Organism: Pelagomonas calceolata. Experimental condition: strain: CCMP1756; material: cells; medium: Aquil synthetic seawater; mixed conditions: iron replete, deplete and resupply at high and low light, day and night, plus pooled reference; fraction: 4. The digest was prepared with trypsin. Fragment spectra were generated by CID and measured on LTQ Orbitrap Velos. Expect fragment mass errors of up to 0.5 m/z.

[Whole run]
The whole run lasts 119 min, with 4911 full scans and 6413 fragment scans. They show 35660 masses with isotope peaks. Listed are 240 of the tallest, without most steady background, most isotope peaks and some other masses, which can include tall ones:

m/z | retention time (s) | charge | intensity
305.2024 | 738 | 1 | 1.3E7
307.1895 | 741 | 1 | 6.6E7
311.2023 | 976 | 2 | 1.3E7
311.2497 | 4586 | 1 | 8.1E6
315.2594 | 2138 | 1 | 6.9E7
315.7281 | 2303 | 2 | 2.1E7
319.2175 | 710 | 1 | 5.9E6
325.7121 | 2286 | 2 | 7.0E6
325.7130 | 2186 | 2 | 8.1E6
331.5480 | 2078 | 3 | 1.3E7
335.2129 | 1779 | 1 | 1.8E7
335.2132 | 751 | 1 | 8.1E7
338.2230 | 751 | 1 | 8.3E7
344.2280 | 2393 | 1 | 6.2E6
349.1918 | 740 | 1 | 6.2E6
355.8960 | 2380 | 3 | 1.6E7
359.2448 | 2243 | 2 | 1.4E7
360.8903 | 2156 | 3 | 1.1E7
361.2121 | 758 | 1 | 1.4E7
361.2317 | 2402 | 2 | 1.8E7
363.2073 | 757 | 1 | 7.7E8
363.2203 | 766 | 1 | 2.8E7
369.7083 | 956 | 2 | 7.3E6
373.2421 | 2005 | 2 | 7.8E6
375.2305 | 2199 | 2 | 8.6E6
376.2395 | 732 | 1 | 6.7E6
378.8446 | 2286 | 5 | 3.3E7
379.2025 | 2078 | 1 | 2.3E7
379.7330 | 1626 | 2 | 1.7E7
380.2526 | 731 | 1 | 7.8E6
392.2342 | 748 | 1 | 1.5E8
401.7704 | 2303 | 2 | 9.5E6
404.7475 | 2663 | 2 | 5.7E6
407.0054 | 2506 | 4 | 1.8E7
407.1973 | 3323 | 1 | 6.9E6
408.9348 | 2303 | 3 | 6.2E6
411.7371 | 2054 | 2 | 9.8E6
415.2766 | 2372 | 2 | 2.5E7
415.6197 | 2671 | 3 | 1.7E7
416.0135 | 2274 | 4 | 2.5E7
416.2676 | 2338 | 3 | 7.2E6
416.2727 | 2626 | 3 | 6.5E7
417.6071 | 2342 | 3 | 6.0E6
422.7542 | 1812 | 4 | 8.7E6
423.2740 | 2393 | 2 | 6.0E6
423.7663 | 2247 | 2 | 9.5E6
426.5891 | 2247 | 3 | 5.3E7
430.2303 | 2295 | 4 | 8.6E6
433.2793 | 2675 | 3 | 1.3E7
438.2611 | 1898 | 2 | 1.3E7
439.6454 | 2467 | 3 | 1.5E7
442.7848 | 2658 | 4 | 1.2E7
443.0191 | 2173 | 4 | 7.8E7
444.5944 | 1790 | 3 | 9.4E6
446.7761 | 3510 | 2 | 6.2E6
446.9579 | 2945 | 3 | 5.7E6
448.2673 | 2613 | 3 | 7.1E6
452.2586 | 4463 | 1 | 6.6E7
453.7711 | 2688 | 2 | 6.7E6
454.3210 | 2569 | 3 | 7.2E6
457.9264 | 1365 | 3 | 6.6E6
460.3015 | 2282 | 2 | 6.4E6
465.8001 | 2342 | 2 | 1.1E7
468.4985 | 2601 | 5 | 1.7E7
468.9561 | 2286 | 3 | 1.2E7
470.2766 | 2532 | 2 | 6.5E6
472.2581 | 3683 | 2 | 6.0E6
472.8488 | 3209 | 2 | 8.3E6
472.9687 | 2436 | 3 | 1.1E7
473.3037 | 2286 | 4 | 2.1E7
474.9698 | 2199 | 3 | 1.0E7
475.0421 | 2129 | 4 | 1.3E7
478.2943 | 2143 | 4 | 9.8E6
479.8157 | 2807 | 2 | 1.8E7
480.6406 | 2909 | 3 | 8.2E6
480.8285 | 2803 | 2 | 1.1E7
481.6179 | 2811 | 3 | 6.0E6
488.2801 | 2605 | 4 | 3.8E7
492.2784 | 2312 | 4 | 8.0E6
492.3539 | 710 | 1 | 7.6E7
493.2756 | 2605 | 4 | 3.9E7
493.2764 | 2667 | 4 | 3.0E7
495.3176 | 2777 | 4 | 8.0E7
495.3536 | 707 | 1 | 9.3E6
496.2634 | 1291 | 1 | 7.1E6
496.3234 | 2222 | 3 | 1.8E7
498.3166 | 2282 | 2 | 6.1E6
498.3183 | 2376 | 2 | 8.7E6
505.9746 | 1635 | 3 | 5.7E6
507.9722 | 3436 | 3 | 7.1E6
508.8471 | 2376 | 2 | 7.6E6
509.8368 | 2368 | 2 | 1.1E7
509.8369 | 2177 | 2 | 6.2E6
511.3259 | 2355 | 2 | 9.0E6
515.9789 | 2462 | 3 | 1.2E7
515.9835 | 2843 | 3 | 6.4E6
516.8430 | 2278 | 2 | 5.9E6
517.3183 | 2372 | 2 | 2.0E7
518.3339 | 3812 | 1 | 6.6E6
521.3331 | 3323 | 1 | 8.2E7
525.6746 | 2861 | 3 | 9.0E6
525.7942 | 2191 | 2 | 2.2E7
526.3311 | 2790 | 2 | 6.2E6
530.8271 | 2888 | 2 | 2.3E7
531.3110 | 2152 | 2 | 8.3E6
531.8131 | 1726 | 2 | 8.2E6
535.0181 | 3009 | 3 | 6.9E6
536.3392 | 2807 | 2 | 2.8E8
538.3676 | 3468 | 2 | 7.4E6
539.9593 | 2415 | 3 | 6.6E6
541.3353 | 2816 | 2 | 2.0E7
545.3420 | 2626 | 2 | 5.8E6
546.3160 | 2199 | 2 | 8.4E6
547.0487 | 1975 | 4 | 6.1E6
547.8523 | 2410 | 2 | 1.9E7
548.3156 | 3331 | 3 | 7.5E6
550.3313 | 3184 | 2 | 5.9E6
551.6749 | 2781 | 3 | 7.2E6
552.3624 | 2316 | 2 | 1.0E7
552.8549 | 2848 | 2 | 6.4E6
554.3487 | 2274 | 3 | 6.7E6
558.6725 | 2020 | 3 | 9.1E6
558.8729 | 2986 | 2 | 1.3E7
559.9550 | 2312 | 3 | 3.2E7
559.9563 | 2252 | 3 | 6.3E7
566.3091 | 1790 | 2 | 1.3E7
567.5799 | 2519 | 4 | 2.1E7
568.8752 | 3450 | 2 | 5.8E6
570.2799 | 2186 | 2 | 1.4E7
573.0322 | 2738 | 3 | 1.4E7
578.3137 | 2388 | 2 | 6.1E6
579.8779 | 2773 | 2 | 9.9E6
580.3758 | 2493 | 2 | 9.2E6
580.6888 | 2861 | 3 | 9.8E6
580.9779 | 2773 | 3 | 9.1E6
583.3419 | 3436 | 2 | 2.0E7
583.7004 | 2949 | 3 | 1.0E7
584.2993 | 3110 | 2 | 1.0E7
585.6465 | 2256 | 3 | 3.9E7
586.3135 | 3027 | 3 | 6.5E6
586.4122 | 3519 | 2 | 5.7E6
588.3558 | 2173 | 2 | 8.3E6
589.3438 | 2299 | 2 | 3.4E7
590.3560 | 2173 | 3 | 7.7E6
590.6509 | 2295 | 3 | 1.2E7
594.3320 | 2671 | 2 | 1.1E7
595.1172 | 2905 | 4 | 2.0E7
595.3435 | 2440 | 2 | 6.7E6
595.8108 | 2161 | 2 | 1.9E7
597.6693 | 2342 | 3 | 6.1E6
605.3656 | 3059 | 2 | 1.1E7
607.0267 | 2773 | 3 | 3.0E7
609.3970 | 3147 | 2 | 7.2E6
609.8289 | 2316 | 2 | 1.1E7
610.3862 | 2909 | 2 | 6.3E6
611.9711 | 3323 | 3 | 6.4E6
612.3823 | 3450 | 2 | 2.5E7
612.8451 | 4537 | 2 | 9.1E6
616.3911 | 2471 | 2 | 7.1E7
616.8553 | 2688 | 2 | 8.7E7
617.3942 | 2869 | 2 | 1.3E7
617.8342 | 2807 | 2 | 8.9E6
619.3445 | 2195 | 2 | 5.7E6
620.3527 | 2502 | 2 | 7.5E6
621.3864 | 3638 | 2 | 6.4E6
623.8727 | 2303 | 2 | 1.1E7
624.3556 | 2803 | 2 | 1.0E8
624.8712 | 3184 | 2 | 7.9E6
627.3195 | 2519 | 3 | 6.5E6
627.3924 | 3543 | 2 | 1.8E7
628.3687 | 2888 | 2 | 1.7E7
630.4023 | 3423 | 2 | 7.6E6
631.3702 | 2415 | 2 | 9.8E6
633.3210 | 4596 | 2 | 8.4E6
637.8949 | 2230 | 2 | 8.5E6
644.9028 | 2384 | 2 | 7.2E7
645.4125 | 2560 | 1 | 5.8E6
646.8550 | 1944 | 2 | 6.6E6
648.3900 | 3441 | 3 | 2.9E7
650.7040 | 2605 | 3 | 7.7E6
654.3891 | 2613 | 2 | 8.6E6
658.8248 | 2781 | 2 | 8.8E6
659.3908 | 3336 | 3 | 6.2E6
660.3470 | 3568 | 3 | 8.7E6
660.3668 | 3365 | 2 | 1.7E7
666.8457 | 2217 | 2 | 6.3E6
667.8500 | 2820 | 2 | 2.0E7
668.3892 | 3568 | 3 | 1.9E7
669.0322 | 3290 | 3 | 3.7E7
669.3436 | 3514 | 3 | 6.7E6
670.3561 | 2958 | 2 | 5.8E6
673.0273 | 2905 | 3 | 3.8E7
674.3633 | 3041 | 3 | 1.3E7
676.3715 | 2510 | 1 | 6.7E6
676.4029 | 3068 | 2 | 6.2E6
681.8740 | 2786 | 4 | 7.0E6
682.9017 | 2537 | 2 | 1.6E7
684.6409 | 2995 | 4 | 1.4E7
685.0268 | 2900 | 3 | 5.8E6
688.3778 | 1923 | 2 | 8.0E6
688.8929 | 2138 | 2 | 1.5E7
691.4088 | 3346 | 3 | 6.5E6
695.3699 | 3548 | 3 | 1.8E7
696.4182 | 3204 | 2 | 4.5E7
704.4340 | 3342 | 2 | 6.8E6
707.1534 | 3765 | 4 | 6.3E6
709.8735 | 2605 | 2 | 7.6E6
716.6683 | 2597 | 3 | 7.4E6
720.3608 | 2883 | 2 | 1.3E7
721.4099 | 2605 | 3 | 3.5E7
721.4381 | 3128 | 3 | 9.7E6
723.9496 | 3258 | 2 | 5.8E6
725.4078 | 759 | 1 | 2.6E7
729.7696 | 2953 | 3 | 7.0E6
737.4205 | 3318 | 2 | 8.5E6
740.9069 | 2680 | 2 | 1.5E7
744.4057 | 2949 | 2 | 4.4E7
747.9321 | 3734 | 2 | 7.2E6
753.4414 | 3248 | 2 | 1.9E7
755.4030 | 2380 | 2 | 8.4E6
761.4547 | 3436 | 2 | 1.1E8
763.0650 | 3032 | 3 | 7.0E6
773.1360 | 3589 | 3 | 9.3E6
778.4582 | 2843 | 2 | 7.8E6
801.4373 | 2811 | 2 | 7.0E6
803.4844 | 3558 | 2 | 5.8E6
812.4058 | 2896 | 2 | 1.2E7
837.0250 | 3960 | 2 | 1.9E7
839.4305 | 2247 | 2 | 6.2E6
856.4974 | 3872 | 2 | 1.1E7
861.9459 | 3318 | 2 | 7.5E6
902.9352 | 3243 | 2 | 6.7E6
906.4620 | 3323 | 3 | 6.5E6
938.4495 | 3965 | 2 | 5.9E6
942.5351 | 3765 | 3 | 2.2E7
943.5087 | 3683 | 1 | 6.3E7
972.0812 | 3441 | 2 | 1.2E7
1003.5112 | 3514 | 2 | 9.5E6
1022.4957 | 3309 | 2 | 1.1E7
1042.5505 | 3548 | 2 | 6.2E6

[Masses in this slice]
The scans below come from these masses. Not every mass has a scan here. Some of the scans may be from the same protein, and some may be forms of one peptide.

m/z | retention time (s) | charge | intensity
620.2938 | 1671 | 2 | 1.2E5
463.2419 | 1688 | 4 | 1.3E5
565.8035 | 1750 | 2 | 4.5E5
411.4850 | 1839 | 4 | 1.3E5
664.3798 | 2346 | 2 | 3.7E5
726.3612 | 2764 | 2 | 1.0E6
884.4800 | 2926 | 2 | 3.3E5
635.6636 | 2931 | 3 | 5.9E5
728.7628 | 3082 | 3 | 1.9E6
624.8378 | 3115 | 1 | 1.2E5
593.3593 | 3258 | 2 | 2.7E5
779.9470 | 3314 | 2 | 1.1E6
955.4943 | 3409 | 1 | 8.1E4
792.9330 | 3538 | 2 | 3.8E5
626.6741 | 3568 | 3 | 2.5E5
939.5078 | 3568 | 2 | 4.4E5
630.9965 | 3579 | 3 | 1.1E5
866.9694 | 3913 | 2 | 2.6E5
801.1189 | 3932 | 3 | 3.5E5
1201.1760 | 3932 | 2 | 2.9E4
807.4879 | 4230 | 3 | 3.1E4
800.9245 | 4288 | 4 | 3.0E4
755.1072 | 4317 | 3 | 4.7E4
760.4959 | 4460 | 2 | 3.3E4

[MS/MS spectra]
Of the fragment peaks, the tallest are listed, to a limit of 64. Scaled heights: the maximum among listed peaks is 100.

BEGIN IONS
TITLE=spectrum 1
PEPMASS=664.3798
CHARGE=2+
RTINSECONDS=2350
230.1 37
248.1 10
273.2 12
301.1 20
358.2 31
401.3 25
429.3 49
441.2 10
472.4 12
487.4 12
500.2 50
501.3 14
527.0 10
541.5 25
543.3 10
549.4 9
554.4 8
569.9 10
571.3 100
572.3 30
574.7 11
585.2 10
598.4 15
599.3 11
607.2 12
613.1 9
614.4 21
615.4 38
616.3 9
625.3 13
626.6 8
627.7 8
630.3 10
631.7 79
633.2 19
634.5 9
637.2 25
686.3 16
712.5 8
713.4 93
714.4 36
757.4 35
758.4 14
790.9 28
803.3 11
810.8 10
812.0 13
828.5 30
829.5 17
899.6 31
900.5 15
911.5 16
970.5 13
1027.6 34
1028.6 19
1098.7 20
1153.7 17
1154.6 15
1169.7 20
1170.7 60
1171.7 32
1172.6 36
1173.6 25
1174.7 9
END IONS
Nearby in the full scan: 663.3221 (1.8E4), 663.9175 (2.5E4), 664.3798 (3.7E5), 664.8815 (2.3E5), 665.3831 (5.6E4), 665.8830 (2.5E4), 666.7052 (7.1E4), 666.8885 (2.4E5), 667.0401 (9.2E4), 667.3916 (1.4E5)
Fragment matches:
615.4 y(5)
686.3 y(6)
757.4 y(7)
828.5 y(8)
899.6 y(9)
970.5 y(10)
1027.6 y(11)
301.1 b(1)
358.2 b(2)
429.3 b(3)
500.2 b(4)
571.3 b(5)
713.4 b(7)
911.5 b(9)
1153.7 b(11)
598.4 y(5)-NH3
273.2 a(1)
401.3 a(3)
543.3 a(5)
614.4 a(6)
501.3 b(4) isotope
572.3 b(5) isotope
616.3 y(5) isotope
714.4 b(7) isotope
758.4 y(7) isotope
829.5 y(8) isotope
900.5 y(9) isotope
1028.6 y(11) isotope
1154.6 b(11) isotope
Candidates, best first:
- (tmt)-AGAAAAAPTLER (confidence 99%)

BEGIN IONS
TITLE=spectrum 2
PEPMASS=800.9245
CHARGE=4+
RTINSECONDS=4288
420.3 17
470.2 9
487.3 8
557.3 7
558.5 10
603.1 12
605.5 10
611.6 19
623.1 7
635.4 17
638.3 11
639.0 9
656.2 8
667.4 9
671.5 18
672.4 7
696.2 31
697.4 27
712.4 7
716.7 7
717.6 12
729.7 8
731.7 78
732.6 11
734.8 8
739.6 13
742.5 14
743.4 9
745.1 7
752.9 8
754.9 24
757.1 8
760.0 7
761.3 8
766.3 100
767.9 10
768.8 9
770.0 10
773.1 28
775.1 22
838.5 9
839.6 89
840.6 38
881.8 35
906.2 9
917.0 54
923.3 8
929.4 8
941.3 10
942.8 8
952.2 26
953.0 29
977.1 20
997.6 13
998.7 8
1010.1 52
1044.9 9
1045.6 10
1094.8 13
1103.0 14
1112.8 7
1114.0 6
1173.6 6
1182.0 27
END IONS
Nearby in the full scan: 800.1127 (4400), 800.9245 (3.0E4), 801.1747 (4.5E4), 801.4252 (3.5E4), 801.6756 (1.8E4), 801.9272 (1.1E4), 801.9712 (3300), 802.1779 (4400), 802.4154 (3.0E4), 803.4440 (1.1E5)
Fragment matches:
558.5 y(6)
742.5 y(8)
839.6 y(9)
420.3 y(9)²⁺
997.6 y(11)
1112.8 y(12)
906.2 y(20)²⁺
929.4 y(30)³⁺
603.1 b(10)²⁺
696.2 b(12)²⁺
731.7 b(13)²⁺
775.1 b(14)²⁺
952.2 b(18)²⁺
1182.0 b(23)²⁺
487.3 b(3) or y(5)
671.5 y(7) or b(5)
743.4 y(8) isotope
840.6 y(9) isotope
998.7 y(11) isotope
Candidates, best first:
- (tmt)-ADALALLLGHADASPDAADADGTPALAAAAVR (confidence 99%)

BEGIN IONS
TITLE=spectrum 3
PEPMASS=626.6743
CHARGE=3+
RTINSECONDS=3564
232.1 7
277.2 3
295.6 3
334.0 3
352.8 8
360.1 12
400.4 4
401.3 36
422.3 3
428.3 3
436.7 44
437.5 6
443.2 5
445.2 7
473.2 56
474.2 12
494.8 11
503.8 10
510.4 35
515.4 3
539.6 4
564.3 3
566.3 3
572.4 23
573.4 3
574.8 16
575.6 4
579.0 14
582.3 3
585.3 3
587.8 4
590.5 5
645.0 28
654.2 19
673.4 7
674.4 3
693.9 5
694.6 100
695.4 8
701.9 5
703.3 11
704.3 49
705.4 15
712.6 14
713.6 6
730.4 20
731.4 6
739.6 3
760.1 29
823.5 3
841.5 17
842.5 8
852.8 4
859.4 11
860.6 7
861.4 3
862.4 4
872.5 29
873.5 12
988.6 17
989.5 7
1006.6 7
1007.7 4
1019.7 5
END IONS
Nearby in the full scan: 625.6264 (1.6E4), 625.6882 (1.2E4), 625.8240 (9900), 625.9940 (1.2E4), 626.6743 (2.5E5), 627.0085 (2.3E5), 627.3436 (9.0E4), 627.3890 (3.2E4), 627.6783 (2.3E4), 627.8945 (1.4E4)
Fragment matches:
232.1 y(2)
360.1 y(3)
473.2 y(4)
572.4 y(5)
673.4 y(6)
730.4 y(7)
859.4 y(8)
1006.6 y(9)
503.8 y(9)²⁺
587.8 y(11)²⁺
443.2 b(2)
590.5 b(3)
704.3 b(4)
352.8 b(4)²⁺
401.3 b(5)²⁺
872.5 b(6)
436.7 b(6)²⁺
1019.7 b(7)
510.4 b(7)²⁺
574.8 b(8)²⁺
654.2 b(10)²⁺
703.3 b(11)²⁺
760.1 b(12)²⁺
841.5 y(8)-H2O
494.8 y(9)-H2O²⁺
579.0 y(11)-H2O²⁺
694.6 b(11)-H2O²⁺
645.0 y(12)²⁺ or b(10)-H2O²⁺
474.2 y(4) isotope
573.4 y(5) isotope
674.4 y(6) isotope
705.4 b(4) isotope
731.4 y(7) isotope
842.5 y(8)-H2O isotope
860.6 y(8) isotope
873.5 b(6) isotope
1007.7 y(9) isotope
Candidates, best first:
- (tmt)-NVFNPAFEGTVIQGR (confidence 99%)

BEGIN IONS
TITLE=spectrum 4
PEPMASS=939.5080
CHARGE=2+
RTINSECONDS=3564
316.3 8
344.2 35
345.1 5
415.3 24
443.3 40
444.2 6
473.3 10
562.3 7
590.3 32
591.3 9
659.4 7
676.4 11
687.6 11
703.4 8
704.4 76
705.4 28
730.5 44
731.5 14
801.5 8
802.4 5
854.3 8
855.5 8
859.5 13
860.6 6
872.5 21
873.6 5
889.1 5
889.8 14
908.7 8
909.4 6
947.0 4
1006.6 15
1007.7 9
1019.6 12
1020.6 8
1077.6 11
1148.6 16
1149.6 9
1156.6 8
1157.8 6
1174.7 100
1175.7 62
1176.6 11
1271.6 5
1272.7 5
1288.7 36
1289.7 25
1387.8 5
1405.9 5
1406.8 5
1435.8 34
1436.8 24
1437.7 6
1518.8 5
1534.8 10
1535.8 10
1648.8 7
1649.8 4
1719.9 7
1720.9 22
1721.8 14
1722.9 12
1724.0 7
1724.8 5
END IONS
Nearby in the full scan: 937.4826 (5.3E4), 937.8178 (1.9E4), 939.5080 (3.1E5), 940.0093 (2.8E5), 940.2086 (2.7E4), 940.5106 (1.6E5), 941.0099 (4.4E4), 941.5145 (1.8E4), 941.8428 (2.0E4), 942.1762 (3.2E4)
Same neutral mass as scan 3, in a different charge state and at about the same time. The peaks in common include scan 3's b(3), b(4), b(6), b(7), y(4), y(7), y(8) and y(9).
Fragment matches:
473.3 y(4)
730.5 y(7)
859.5 y(8)
1006.6 y(9)
1077.6 y(10)
1174.7 y(11)
1288.7 y(12)
1435.8 y(13)
1534.8 y(14)
344.2 b(1)
443.3 b(2)
590.3 b(3)
704.4 b(4)
801.5 b(5)
872.5 b(6)
1019.6 b(7)
1148.6 b(8)
1405.9 b(11)
1518.8 b(12)
1156.6 y(11)-H2O
1271.6 y(12)-NH3
855.5 b(6)-NH3
1387.8 b(11)-H2O
316.3 a(1)
415.3 a(2)
562.3 a(3)
676.4 a(4)
444.2 b(2) isotope
591.3 b(3) isotope
705.4 b(4) isotope
731.5 y(7) isotope
860.6 y(8) isotope
873.6 b(6) isotope
1007.7 y(9) isotope
1020.6 b(7) isotope
1149.6 b(8) isotope
1157.8 y(11)-H2O isotope
1175.7 y(11) isotope
1406.8 b(11) isotope
1436.8 y(13) isotope
1535.8 y(14) isotope
Candidates, best first:
- (tmt)-NVFNPAFEGTVIQGR (confidence 99%)

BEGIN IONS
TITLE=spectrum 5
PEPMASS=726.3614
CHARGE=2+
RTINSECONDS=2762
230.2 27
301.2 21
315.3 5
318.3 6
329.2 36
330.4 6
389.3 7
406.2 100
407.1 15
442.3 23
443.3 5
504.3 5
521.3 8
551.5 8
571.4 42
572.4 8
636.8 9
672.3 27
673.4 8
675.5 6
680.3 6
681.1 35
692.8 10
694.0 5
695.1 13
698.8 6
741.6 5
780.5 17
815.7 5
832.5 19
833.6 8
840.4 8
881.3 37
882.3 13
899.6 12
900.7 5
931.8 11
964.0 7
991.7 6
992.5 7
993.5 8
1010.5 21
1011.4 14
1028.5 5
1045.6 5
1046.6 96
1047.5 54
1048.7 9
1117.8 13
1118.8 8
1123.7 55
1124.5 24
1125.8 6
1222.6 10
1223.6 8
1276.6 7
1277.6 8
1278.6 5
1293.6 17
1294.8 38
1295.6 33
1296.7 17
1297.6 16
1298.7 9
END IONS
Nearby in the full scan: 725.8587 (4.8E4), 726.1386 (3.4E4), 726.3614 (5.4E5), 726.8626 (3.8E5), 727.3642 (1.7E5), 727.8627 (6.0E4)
Fragment matches:
406.2 y(3)
521.3 y(4)
780.5 y(6)
881.3 y(7)
1010.5 y(8)
1123.7 y(9)
329.2 b(1)
442.3 b(2)
571.4 b(3)
672.3 b(4)
832.5 b(5)
1046.6 b(7)
1277.6 b(9)
318.3 y(2)-NH3
389.3 y(3)-NH3
504.3 y(4)-NH3
992.5 y(8)-H2O
993.5 y(8)-NH3
1028.5 b(7)-H2O
301.2 a(1)
407.1 y(3) isotope
443.3 b(2) isotope
572.4 b(3) isotope
673.4 b(4) isotope
833.6 b(5) isotope
882.3 y(7) isotope
1011.4 y(8) isotope
1047.5 b(7) isotope
1124.5 y(9) isotope
1278.6 b(9) isotope
Candidates, best first:
- (tmt)-VLETC(cam)VDAC(cam)R (confidence 99%)

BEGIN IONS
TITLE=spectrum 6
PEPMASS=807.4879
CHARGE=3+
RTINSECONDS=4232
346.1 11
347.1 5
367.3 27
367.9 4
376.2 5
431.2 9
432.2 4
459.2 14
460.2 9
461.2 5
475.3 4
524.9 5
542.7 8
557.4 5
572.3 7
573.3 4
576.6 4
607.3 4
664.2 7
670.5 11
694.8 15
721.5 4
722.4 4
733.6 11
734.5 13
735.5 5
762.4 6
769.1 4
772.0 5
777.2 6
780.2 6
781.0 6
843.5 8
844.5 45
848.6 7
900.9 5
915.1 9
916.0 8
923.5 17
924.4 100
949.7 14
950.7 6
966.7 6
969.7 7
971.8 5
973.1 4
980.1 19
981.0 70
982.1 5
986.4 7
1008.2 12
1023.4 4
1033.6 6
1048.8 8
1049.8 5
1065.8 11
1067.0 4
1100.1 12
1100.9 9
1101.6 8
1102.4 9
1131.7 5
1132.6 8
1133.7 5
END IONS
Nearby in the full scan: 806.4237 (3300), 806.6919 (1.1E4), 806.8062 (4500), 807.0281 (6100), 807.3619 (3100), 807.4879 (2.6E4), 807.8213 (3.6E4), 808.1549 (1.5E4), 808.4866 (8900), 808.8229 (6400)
Fragment matches:
376.2 y(1)
733.6 y(2)
367.3 y(2)²⁺
848.6 y(3)
949.7 y(4)
1048.8 y(5)
694.8 y(8)²⁺
734.5 b(4)
1033.6 b(7)
1023.4 b(14)²⁺
844.5 b(13)²⁺ or y(11)²⁺
735.5 b(4) isotope
950.7 y(4) isotope
1049.8 y(5) isotope
Candidates, best first:
- (tmt)-LM(ox)MLPSDLLLVTDK(tmt)K(tmt) (confidence 50%)
- (tmt)-LMM(ox)LPSDLLLVTDK(tmt)K(tmt) (confidence 45%)
Positional isomers that this scan does not fully resolve.

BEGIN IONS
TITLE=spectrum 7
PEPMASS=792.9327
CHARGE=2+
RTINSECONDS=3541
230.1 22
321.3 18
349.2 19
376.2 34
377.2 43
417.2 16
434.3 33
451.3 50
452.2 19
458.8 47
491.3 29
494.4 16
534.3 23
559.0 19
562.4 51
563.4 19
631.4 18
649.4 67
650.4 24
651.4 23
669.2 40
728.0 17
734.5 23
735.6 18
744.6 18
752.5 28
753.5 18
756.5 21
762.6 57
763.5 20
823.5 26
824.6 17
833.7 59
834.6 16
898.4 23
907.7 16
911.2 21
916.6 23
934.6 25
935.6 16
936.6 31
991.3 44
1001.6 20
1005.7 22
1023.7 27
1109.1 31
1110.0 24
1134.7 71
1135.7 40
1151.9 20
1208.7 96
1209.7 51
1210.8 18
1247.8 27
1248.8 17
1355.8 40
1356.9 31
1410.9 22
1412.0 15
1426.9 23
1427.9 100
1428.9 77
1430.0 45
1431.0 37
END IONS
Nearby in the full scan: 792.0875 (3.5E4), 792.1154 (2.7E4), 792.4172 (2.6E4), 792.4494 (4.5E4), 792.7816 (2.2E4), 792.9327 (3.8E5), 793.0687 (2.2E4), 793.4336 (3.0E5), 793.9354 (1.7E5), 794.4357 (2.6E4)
Fragment matches:
451.3 y(3)
651.4 y(5)
752.5 y(6)
823.5 y(7)
936.6 y(8)
1023.7 y(9)
1208.7 y(12)
377.2 b(1)
434.3 b(2)
491.3 b(3)
562.4 b(4)
649.4 b(5)
762.6 b(6)
833.7 b(7)
934.6 b(8)
1134.7 b(10)
1247.8 b(11)
1410.9 b(12)
321.3 y(2)-NH3
631.4 b(5)-H2O
916.6 b(8)-H2O
349.2 a(1)
534.3 a(4)
734.5 y(6)-H2O or a(6)
452.2 y(3) isotope
650.4 b(5) isotope
753.5 y(6) isotope
763.5 b(6) isotope
824.6 y(7) isotope
834.6 b(7) isotope
935.6 b(8) isotope
1135.7 b(10) isotope
1209.7 y(12) isotope
1248.8 b(11) isotope
1412.0 b(12) isotope
Candidates, best first:
- (tmt)-FGGASLATAELYR (confidence 99%)

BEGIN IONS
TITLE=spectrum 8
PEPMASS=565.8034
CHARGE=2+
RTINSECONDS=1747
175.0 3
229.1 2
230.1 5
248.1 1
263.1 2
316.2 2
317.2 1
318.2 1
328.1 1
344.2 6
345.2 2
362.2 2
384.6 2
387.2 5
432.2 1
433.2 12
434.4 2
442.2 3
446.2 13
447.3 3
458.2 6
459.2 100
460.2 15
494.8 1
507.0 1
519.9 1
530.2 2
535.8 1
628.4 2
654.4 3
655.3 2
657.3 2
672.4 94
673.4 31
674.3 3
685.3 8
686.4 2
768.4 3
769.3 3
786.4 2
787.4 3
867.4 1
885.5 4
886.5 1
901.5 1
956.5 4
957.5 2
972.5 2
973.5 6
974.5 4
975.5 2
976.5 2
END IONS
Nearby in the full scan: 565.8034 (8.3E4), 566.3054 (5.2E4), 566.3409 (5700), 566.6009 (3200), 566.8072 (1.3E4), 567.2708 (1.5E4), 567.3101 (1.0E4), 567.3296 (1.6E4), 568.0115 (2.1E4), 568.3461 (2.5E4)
Fragment matches:
175.0 y(1)
446.2 y(4)
672.4 y(6)
787.4 y(7)
344.2 b(1)
459.2 b(2)
685.3 b(4)
786.4 b(5)
885.5 b(6)
956.5 b(7)
654.4 y(6)-H2O
442.2 b(2)-NH3
768.4 b(5)-H2O
447.3 y(4) isotope
460.2 b(2) isotope
673.4 y(6) isotope
686.4 b(4) isotope
886.5 b(6) isotope
957.5 b(7) isotope
Candidates, best first:
- (tmt)-NDPETVAR (confidence 99%)

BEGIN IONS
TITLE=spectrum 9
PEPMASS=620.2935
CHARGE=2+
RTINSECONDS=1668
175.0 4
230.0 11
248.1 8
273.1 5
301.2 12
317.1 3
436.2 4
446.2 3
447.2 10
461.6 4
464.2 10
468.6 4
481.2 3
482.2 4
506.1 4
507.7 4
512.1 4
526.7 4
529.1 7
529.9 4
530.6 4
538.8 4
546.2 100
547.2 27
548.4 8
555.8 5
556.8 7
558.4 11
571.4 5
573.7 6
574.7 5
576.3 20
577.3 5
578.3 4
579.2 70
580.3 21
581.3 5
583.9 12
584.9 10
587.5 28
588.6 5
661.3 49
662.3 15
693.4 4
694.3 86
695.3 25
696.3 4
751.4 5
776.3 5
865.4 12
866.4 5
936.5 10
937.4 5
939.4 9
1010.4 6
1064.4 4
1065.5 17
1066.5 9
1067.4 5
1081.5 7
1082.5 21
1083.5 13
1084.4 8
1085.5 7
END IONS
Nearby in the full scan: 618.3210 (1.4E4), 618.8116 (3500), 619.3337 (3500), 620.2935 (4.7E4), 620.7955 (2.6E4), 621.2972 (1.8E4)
Fragment matches:
175.0 y(1)
546.2 y(5)
661.3 y(6)
776.3 y(7)
939.4 y(8)
301.2 b(1)
464.2 b(2)
579.2 b(3)
694.3 b(4)
751.4 b(5)
865.4 b(6)
936.5 b(7)
1065.5 b(8)
446.2 b(2)-H2O
447.2 b(2)-NH3
273.1 a(1)
436.2 a(2)
547.2 y(5) isotope
580.3 b(3) isotope
662.3 y(6) isotope
695.3 b(4) isotope
866.4 b(6) isotope
937.4 b(7) isotope
1066.5 b(8) isotope
Candidates, best first:
- (tmt)-AYDDGNAER (confidence 99%)

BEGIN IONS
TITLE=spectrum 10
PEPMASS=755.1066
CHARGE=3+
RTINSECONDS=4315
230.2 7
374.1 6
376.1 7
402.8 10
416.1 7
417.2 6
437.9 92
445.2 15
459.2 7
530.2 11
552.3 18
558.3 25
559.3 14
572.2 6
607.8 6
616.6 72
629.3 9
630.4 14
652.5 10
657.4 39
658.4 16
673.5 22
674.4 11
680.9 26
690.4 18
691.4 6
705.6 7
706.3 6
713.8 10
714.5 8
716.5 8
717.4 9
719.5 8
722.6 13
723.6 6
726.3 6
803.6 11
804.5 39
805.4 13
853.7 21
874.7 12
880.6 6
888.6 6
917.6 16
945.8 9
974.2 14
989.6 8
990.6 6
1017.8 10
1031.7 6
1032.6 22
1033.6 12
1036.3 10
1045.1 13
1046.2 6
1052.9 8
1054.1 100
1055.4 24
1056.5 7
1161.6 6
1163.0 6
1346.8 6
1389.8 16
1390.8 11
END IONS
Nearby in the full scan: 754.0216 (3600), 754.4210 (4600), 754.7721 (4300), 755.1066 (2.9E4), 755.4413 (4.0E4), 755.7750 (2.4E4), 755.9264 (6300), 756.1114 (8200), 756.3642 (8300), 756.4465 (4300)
Fragment matches:
690.4 y(4)
803.6 y(5)
874.7 y(6)
437.9 y(6)²⁺
989.6 y(7)
552.3 y(8)²⁺
616.6 y(9)²⁺
1346.8 y(10)
853.7 y(13)²⁺
945.8 y(15)²⁺
974.2 y(16)²⁺
374.1 b(2)
445.2 b(3)
558.3 b(4)
657.4 b(5)
804.5 b(6)
917.6 b(7)
1032.6 b(8)
1161.6 b(9)
1389.8 b(11)
1045.1 b(16)²⁺
572.2 b(9)-H2O²⁺
658.4 b(5) isotope
691.4 y(4) isotope
805.4 b(6) isotope
990.6 y(7) isotope
1033.6 b(8) isotope
1390.8 b(11) isotope
Candidates, best first:
- (tmt)-SGAIVFIDELDAIGTK(tmt)R (confidence 99%)

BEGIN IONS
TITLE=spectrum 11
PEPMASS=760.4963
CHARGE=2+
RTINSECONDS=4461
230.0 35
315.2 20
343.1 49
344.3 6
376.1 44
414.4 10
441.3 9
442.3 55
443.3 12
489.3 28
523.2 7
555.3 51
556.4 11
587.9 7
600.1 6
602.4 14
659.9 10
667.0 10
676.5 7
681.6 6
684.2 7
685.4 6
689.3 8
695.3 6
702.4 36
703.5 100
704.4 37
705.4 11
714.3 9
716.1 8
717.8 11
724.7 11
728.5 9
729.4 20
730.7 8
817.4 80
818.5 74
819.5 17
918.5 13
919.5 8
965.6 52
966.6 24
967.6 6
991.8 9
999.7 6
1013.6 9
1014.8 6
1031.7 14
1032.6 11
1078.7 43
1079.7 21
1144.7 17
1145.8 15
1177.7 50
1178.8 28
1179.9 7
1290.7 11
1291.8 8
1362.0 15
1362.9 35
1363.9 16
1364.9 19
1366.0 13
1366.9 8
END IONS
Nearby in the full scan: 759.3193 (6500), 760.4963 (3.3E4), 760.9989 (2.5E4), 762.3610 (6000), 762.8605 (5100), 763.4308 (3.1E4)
Fragment matches:
376.1 y(1)
489.3 y(2)
602.4 y(3)
703.5 y(4)
818.5 y(5)
965.6 y(6)
1078.7 y(7)
1177.7 y(8)
343.1 b(1)
442.3 b(2)
555.3 b(3)
702.4 b(4)
817.4 b(5)
918.5 b(6)
1031.7 b(7)
1144.7 b(8)
684.2 b(4)-H2O
1013.6 b(7)-H2O
315.2 a(1)
414.4 a(2)
443.3 b(2) isotope
556.4 b(3) isotope
704.4 y(4) isotope
819.5 y(5) isotope
919.5 b(6) isotope
966.6 y(6) isotope
1032.6 b(7) isotope
1079.7 y(7) isotope
1145.8 b(8) isotope
1178.8 y(8) isotope
Candidates, best first:
- (tmt)-IVLFDTLLK(tmt) (confidence 99%)

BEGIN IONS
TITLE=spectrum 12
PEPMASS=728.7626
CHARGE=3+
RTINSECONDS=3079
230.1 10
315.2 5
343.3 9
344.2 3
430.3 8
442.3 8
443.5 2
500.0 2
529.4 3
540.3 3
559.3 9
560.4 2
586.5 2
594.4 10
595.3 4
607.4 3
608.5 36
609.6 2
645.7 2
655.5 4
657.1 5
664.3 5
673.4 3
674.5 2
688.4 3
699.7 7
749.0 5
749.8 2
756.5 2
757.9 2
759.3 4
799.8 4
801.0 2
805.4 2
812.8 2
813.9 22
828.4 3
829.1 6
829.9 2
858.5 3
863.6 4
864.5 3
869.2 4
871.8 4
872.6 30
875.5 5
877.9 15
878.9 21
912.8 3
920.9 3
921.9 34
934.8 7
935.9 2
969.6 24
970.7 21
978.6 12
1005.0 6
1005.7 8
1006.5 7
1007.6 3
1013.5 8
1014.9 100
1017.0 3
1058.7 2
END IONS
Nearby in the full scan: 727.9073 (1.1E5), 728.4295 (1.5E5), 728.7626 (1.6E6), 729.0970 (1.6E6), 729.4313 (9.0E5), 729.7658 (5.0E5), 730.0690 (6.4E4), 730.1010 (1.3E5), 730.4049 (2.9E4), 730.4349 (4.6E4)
Fragment matches:
430.3 y(4)
559.3 y(5)
688.4 y(6)
759.3 y(7)
872.6 y(8)
969.6 y(9)
756.5 y(12)²⁺
828.4 y(14)²⁺
921.9 y(16)²⁺
343.3 b(1)
442.3 b(2)
529.4 b(3)
673.4 b(5)
858.5 b(7)
608.5 b(8)²⁺
657.1 b(9)²⁺
749.0 b(11)²⁺
813.9 b(12)²⁺
877.9 b(13)²⁺
934.8 b(14)²⁺
1005.7 b(16)²⁺
315.2 a(1)
560.4 y(5) isotope
674.5 b(5) isotope
Candidates, best first:
- (tmt)-LVSGSANK(tmt)PLAEEIAAR (confidence 99%)

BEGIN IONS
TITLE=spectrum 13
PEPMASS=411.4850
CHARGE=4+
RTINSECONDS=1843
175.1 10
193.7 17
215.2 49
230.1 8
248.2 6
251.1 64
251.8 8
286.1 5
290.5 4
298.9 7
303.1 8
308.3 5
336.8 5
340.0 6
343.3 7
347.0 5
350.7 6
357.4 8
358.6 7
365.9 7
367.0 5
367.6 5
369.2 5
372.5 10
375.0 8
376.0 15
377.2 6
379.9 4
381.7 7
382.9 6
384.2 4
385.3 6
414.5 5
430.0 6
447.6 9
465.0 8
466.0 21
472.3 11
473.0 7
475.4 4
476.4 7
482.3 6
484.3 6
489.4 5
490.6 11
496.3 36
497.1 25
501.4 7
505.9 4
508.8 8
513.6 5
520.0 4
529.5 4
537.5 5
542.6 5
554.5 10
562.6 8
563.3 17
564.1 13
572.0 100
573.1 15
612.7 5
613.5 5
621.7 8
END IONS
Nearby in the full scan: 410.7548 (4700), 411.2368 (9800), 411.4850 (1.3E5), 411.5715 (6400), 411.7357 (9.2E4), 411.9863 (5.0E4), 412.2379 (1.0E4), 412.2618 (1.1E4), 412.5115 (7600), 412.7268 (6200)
Fragment matches:
175.1 y(1)
303.1 y(2)
466.0 y(8)²⁺
193.7 b(1)²⁺
490.6 b(11)³⁺
251.1 b(2)²⁺ or y(4)²⁺
572.0 y(10)²⁺ or b(8)²⁺
Candidates, best first:
- (tmt)-RDPDRVSSVVQR (confidence 95%)

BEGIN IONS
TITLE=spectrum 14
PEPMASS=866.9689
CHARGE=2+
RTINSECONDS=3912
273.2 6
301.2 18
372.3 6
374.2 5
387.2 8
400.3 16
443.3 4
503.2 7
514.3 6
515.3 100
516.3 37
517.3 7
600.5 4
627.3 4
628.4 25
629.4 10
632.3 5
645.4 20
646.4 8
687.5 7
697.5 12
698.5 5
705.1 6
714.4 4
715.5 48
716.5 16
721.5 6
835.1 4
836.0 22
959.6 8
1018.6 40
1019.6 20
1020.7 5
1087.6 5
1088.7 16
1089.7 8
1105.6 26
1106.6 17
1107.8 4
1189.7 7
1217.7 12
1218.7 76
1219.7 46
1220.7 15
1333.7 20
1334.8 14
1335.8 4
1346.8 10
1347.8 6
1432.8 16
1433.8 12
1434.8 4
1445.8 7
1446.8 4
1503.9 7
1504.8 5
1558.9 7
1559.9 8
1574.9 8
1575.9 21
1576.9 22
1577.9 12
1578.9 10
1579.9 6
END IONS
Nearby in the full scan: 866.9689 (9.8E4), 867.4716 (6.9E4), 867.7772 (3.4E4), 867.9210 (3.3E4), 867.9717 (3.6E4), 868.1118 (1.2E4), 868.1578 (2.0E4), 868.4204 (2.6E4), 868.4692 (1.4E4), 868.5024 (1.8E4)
Fragment matches:
387.2 y(3)
645.4 y(5)
1018.6 y(8)
1105.6 y(9)
1218.7 y(10)
1333.7 y(11)
1432.8 y(12)
301.2 b(1)
400.3 b(2)
515.3 b(3)
628.4 b(4)
715.5 b(5)
959.6 b(7)
1088.7 b(8)
1217.7 b(9)
1346.8 b(10)
1445.8 b(11)
1558.9 b(12)
627.3 y(5)-H2O
1087.6 y(9)-H2O
697.5 b(5)-H2O
273.2 a(1)
372.3 a(2)
600.5 a(4)
687.5 a(5)
1189.7 a(9)
629.4 b(4) isotope
646.4 y(5) isotope
716.5 b(5) isotope
1019.6 y(8) isotope
1089.7 b(8) isotope
1106.6 y(9) isotope
1219.7 y(10) isotope
1334.8 y(11) isotope
1347.8 b(10) isotope
1433.8 y(12) isotope
1446.8 b(11) isotope
1559.9 b(12) isotope
Candidates, best first:
- (tmt)-AVDLSPFEEEVIR (confidence 99%)

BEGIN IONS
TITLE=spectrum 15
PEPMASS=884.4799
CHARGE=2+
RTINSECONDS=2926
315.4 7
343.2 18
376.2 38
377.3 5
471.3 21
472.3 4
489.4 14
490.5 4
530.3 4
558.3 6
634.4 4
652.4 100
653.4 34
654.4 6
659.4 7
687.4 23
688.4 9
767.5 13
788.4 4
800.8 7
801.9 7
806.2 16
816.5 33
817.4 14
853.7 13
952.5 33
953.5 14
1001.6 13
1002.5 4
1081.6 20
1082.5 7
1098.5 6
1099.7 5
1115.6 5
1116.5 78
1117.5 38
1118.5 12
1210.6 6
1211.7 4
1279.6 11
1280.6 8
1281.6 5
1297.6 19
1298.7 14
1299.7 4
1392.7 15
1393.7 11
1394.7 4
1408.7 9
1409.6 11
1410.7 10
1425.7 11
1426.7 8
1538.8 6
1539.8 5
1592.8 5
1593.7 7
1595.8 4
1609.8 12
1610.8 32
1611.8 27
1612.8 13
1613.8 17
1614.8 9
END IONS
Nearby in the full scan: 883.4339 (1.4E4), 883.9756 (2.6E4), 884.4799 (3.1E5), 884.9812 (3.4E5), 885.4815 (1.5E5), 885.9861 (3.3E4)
Fragment matches:
376.2 y(1)
489.4 y(2)
652.4 y(3)
767.5 y(4)
952.5 y(6)
1081.6 y(7)
1210.6 y(8)
1297.6 y(9)
1425.7 y(10)
343.2 b(1)
471.3 b(2)
558.3 b(3)
687.4 b(4)
816.5 b(5)
1001.6 b(7)
1116.5 b(8)
1279.6 b(9)
1392.7 b(10)
634.4 y(3)-H2O
1408.7 y(10)-NH3
1098.5 b(8)-H2O
530.3 a(3)
659.4 a(4)
788.4 a(5)
377.3 y(1) isotope
490.5 y(2) isotope
653.4 y(3) isotope
688.4 b(4) isotope
817.4 b(5) isotope
953.5 y(6) isotope
1002.5 b(7) isotope
1082.5 y(7) isotope
1117.5 b(8) isotope
1211.7 y(8) isotope
1298.7 y(9) isotope
1393.7 b(10) isotope
1426.7 y(10) isotope
Candidates, best first:
- (tmt)-IQSEEGQDYLK(tmt) (confidence 99%)

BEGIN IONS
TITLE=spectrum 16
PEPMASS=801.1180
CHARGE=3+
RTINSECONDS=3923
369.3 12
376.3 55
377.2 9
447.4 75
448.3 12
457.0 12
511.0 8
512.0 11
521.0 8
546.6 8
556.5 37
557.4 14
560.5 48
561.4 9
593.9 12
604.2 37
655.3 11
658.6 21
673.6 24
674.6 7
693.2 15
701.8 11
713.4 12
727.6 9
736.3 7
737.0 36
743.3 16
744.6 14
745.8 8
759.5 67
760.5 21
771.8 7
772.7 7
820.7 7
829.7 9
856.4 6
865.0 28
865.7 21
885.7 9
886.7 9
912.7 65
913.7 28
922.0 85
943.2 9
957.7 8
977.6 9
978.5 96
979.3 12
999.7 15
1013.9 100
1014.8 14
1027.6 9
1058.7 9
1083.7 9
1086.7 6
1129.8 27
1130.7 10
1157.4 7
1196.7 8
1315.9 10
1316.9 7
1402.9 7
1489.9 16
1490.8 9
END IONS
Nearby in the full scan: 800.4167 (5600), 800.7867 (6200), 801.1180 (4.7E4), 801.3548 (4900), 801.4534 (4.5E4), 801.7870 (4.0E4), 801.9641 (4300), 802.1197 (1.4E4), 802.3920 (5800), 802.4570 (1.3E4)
Fragment matches:
376.3 y(1)
447.4 y(2)
560.5 y(3)
673.6 y(4)
744.6 y(5)
912.7 y(7)
457.0 y(7)²⁺
999.7 y(8)
1086.7 y(9)
759.5 b(5)
957.7 b(7)
1058.7 b(8)
1129.8 b(9)
593.9 b(10)²⁺
1315.9 b(11)
658.6 b(11)²⁺
1402.9 b(12)
701.8 b(12)²⁺
1489.9 b(13)
829.7 b(15)²⁺
865.0 b(16)²⁺
978.5 b(18)²⁺
1013.9 b(19)²⁺
727.6 y(5)-NH3
820.7 b(15)-H2O²⁺
377.2 y(1) isotope
448.3 y(2) isotope
561.4 y(3) isotope
674.6 y(4) isotope
760.5 b(5) isotope
913.7 y(7) isotope
1130.7 b(9) isotope
1316.9 b(11) isotope
1490.8 b(13) isotope
Candidates, best first:
- (tmt)-LVDAMPTTAGESSPAALLAK(tmt) (confidence 99%)

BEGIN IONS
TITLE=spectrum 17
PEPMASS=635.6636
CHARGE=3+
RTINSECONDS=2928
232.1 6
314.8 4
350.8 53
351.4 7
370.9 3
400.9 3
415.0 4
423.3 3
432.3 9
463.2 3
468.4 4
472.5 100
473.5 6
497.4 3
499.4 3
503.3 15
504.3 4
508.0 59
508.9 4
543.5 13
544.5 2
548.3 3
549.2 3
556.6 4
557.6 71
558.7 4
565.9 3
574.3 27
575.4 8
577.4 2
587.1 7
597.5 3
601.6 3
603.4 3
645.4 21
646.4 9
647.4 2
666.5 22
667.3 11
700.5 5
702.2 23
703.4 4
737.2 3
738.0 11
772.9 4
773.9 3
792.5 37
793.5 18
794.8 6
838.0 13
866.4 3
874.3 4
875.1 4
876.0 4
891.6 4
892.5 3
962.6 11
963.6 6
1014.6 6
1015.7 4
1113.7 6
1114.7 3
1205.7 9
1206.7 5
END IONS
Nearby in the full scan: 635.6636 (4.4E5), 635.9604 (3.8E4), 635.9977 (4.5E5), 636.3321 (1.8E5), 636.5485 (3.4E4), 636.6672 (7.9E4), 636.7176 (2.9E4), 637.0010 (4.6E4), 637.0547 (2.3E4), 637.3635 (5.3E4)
Fragment matches:
232.1 y(2)
432.3 y(4)
503.3 y(5)
574.3 y(6)
645.4 y(7)
792.5 y(8)
891.6 y(9)
962.6 y(10)
1205.7 y(13)
603.4 y(13)²⁺
700.5 b(5)
350.8 b(5)²⁺
472.5 b(8)²⁺
1014.6 b(9)
508.0 b(9)²⁺
1113.7 b(10)
557.6 b(10)²⁺
666.5 b(12)²⁺
702.2 b(13)²⁺
772.9 b(15)²⁺
497.4 b(3)-NH3
504.3 y(5) isotope
575.4 y(6) isotope
646.4 y(7) isotope
793.5 y(8) isotope
892.5 y(9) isotope
963.6 y(10) isotope
1015.7 b(9) isotope
1114.7 b(10) isotope
1206.7 y(13) isotope
Candidates, best first:
- (tmt)-RAGADGADAVFAAAAEGR (confidence 99%)

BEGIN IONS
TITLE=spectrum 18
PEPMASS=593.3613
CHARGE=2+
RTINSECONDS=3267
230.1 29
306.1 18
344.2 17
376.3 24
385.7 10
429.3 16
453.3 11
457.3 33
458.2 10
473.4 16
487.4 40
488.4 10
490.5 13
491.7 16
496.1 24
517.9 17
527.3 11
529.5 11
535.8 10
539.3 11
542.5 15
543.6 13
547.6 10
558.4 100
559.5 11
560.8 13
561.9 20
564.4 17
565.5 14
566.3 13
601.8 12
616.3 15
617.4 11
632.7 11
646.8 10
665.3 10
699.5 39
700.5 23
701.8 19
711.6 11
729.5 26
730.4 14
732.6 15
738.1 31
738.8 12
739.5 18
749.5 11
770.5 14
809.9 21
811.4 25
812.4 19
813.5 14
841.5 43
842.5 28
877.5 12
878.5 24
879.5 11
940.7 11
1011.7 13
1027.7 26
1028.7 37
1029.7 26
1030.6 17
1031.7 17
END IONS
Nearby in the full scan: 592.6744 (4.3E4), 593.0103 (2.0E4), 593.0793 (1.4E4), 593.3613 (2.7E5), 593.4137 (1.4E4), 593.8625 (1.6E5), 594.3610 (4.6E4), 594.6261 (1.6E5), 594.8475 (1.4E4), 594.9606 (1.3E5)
Fragment matches:
487.4 y(5)
616.3 y(6)
729.5 y(7)
842.5 y(8)
344.2 b(1)
457.3 b(2)
699.5 b(4)
770.5 b(5)
841.5 b(6)
1011.7 b(8)
429.3 a(2)
542.5 a(3)
458.2 b(2) isotope
488.4 y(5) isotope
700.5 b(4) isotope
730.4 y(7) isotope
Candidates, best first:
- (tmt)-NLLEAAVAR (confidence 99%)

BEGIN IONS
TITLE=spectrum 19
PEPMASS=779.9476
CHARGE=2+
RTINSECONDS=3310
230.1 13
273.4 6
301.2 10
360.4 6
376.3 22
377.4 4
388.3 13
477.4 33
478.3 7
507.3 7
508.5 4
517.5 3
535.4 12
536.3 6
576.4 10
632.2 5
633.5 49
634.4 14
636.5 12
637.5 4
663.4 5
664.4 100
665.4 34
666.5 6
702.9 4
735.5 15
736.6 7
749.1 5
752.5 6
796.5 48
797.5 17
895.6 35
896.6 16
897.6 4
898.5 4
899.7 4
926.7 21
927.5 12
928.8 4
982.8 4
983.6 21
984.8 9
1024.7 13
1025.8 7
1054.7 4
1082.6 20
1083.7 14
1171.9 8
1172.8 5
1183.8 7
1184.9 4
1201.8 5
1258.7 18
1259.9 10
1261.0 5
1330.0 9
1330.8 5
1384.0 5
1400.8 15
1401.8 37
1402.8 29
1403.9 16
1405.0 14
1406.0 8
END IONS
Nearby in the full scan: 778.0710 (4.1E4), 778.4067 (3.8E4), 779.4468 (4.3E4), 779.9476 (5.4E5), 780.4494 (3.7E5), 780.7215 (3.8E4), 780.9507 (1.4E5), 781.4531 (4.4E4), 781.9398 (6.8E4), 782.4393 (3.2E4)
Fragment matches:
376.3 y(1)
477.4 y(2)
576.4 y(3)
633.5 y(4)
796.5 y(5)
895.6 y(6)
1024.7 y(7)
1258.7 y(9)
301.2 b(1)
388.3 b(2)
535.4 b(3)
664.4 b(4)
926.7 b(6)
983.6 b(7)
1082.6 b(8)
1183.8 b(9)
273.4 a(1)
360.4 a(2)
507.3 a(3)
636.5 a(4)
735.5 a(5)
898.5 a(6)
1054.7 a(8)
377.4 y(1) isotope
478.3 y(2) isotope
634.4 y(4) isotope
665.4 b(4) isotope
797.5 y(5) isotope
896.6 y(6) isotope
927.5 b(6) isotope
984.8 b(7) isotope
1025.8 y(7) isotope
1083.7 b(8) isotope
1184.9 b(9) isotope
1259.9 y(9) isotope
Candidates, best first:
- (tmt)-ASFEVYGVTK(tmt) (confidence 99%)

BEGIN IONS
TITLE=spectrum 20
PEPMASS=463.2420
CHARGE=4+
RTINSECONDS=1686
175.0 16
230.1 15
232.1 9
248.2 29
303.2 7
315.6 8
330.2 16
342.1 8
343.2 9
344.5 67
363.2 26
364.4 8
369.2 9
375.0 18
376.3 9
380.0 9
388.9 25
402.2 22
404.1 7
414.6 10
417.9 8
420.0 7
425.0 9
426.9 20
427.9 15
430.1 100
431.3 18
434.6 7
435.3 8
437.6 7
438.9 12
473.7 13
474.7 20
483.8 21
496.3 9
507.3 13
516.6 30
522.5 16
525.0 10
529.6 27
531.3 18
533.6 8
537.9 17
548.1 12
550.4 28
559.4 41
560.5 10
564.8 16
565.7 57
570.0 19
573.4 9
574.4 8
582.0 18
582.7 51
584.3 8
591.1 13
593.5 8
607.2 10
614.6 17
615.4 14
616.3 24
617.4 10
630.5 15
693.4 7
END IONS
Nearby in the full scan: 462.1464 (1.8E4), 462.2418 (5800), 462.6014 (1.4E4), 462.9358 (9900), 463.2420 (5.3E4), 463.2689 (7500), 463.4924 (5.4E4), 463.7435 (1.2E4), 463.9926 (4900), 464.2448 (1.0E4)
Fragment matches:
175.0 y(1)
303.2 y(2)
402.2 y(3)
531.3 y(4)
344.5 y(5)²⁺
430.1 y(7)²⁺
473.7 y(8)²⁺
537.9 y(9)²⁺
496.3 b(7)²⁺
525.0 b(8)²⁺
582.7 b(9)²⁺
516.6 b(12)³⁺
559.4 b(13)³⁺
Candidates, best first:
- (tmt)-RFGGEQSGDREVQR (confidence 95%)

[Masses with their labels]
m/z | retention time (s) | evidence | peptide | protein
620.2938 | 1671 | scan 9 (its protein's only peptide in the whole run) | (tmt)-AYDDGNAER | KOW domain-containing protein (A0A6U1L5V7) (rests on one peptide)
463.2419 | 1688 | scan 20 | (tmt)-RFGGEQSGDREVQR | AAA+ ATPase domain-containing protein (A0A6U1KQ63)
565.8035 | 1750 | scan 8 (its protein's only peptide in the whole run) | (tmt)-NDPETVAR | Uncharacterized protein (A0A7S3ZPU2) (rests on one peptide)
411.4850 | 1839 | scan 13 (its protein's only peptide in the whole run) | (tmt)-RDPDRVSSVVQR | Cation-transporting P-type ATPase N-terminal domain-containing protein (A0A8J2SK54) (rests on one peptide)
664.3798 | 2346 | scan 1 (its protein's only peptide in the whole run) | (tmt)-AGAAAAAPTLER | Uncharacterized protein (A0A8J2WX94) (rests on one peptide)
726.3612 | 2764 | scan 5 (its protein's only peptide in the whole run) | (tmt)-VLETC(cam)VDAC(cam)R | 4-hydroxy-tetrahydrodipicolinate synthase (A0A8J2T030) (rests on one peptide)
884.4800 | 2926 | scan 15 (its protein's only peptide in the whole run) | (tmt)-IQSEEGQDYLK(tmt) | RNA-splicing ligase RtcB homolog (A0A7S3ZSS4) (rests on one peptide)
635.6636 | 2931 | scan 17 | (tmt)-RAGADGADAVFAAAAEGR | Uncharacterized protein (A0A8J2S842)
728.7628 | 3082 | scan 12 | (tmt)-LVSGSANK(tmt)PLAEEIAAR | ribose-phosphate diphosphokinase (A0A7S4E8V7)
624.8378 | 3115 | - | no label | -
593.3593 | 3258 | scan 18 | (tmt)-NLLEAAVAR | Uncharacterized protein (A0A8J2S842)
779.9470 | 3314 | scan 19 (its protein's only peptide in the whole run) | (tmt)-ASFEVYGVTK(tmt) | Uncharacterized protein (A0A7S4EC60) (rests on one peptide)
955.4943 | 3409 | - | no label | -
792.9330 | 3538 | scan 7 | (tmt)-FGGASLATAELYR | ACT domain-containing protein (A0A7S4A1U3)
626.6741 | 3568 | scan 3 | (tmt)-NVFNPAFEGTVIQGR | ACT domain-containing protein (A0A7S4A1U3)
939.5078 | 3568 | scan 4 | (tmt)-NVFNPAFEGTVIQGR | ACT domain-containing protein (A0A7S4A1U3)
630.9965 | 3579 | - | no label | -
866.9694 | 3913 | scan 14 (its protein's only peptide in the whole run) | (tmt)-AVDLSPFEEEVIR | NIF system FeS cluster assembly NifU C-terminal domain-containing protein (A0A8J2S7I7) (rests on one peptide)
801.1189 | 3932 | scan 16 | (tmt)-LVDAMPTTAGESSPAALLAK(tmt) | CAAX prenyl protease (A0A6S8U347)
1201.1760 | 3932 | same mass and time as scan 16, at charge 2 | (tmt)-LVDAMPTTAGESSPAALLAK(tmt) | CAAX prenyl protease (A0A6S8U347)
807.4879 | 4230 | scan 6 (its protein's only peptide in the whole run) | (tmt)-LM(ox)MLPSDLLLVTDK(tmt)K(tmt) (site uncertain) | Cytochrome c peroxidase, mitochondrial (A0A7S4A0A6) (rests on one peptide)
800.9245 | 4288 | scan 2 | (tmt)-ADALALLLGHADASPDAADADGTPALAAAAVR | Uncharacterized protein (A0A8J2S842)
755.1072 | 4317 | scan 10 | (tmt)-SGAIVFIDELDAIGTK(tmt)R | AAA+ ATPase domain-containing protein (A0A6U1KQ63)
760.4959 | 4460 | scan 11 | (tmt)-IVLFDTLLK(tmt) | CAAX prenyl protease (A0A6S8U347)

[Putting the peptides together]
- Scans 2, 17 and 18: 3 peptides of Uncharacterized protein (PECAL_1P14830, A0A8J2S842). These scans cover residues 394-402 and 448-497 of its 603 residues.
- Scans 3, 4 and 7: 2 peptides of ACT domain-containing protein (PCAL00307_LOCUS16441, A0A7S4A1U3). These scans cover residues 57-69 and 361-375 of its 931 residues.
- Scans 10 and 20: 2 peptides of AAA+ ATPase domain-containing protein (PCAL00307_LOCUS3730, A0A6U1KQ63). These scans cover residues 261-290 of its 422 residues.
- Scans 11 and 16: 2 peptides of CAAX prenyl protease (PCAL00307_LOCUS9643, A0A6S8U347). These scans cover residues 81-100 and 318-326 of its 487 residues.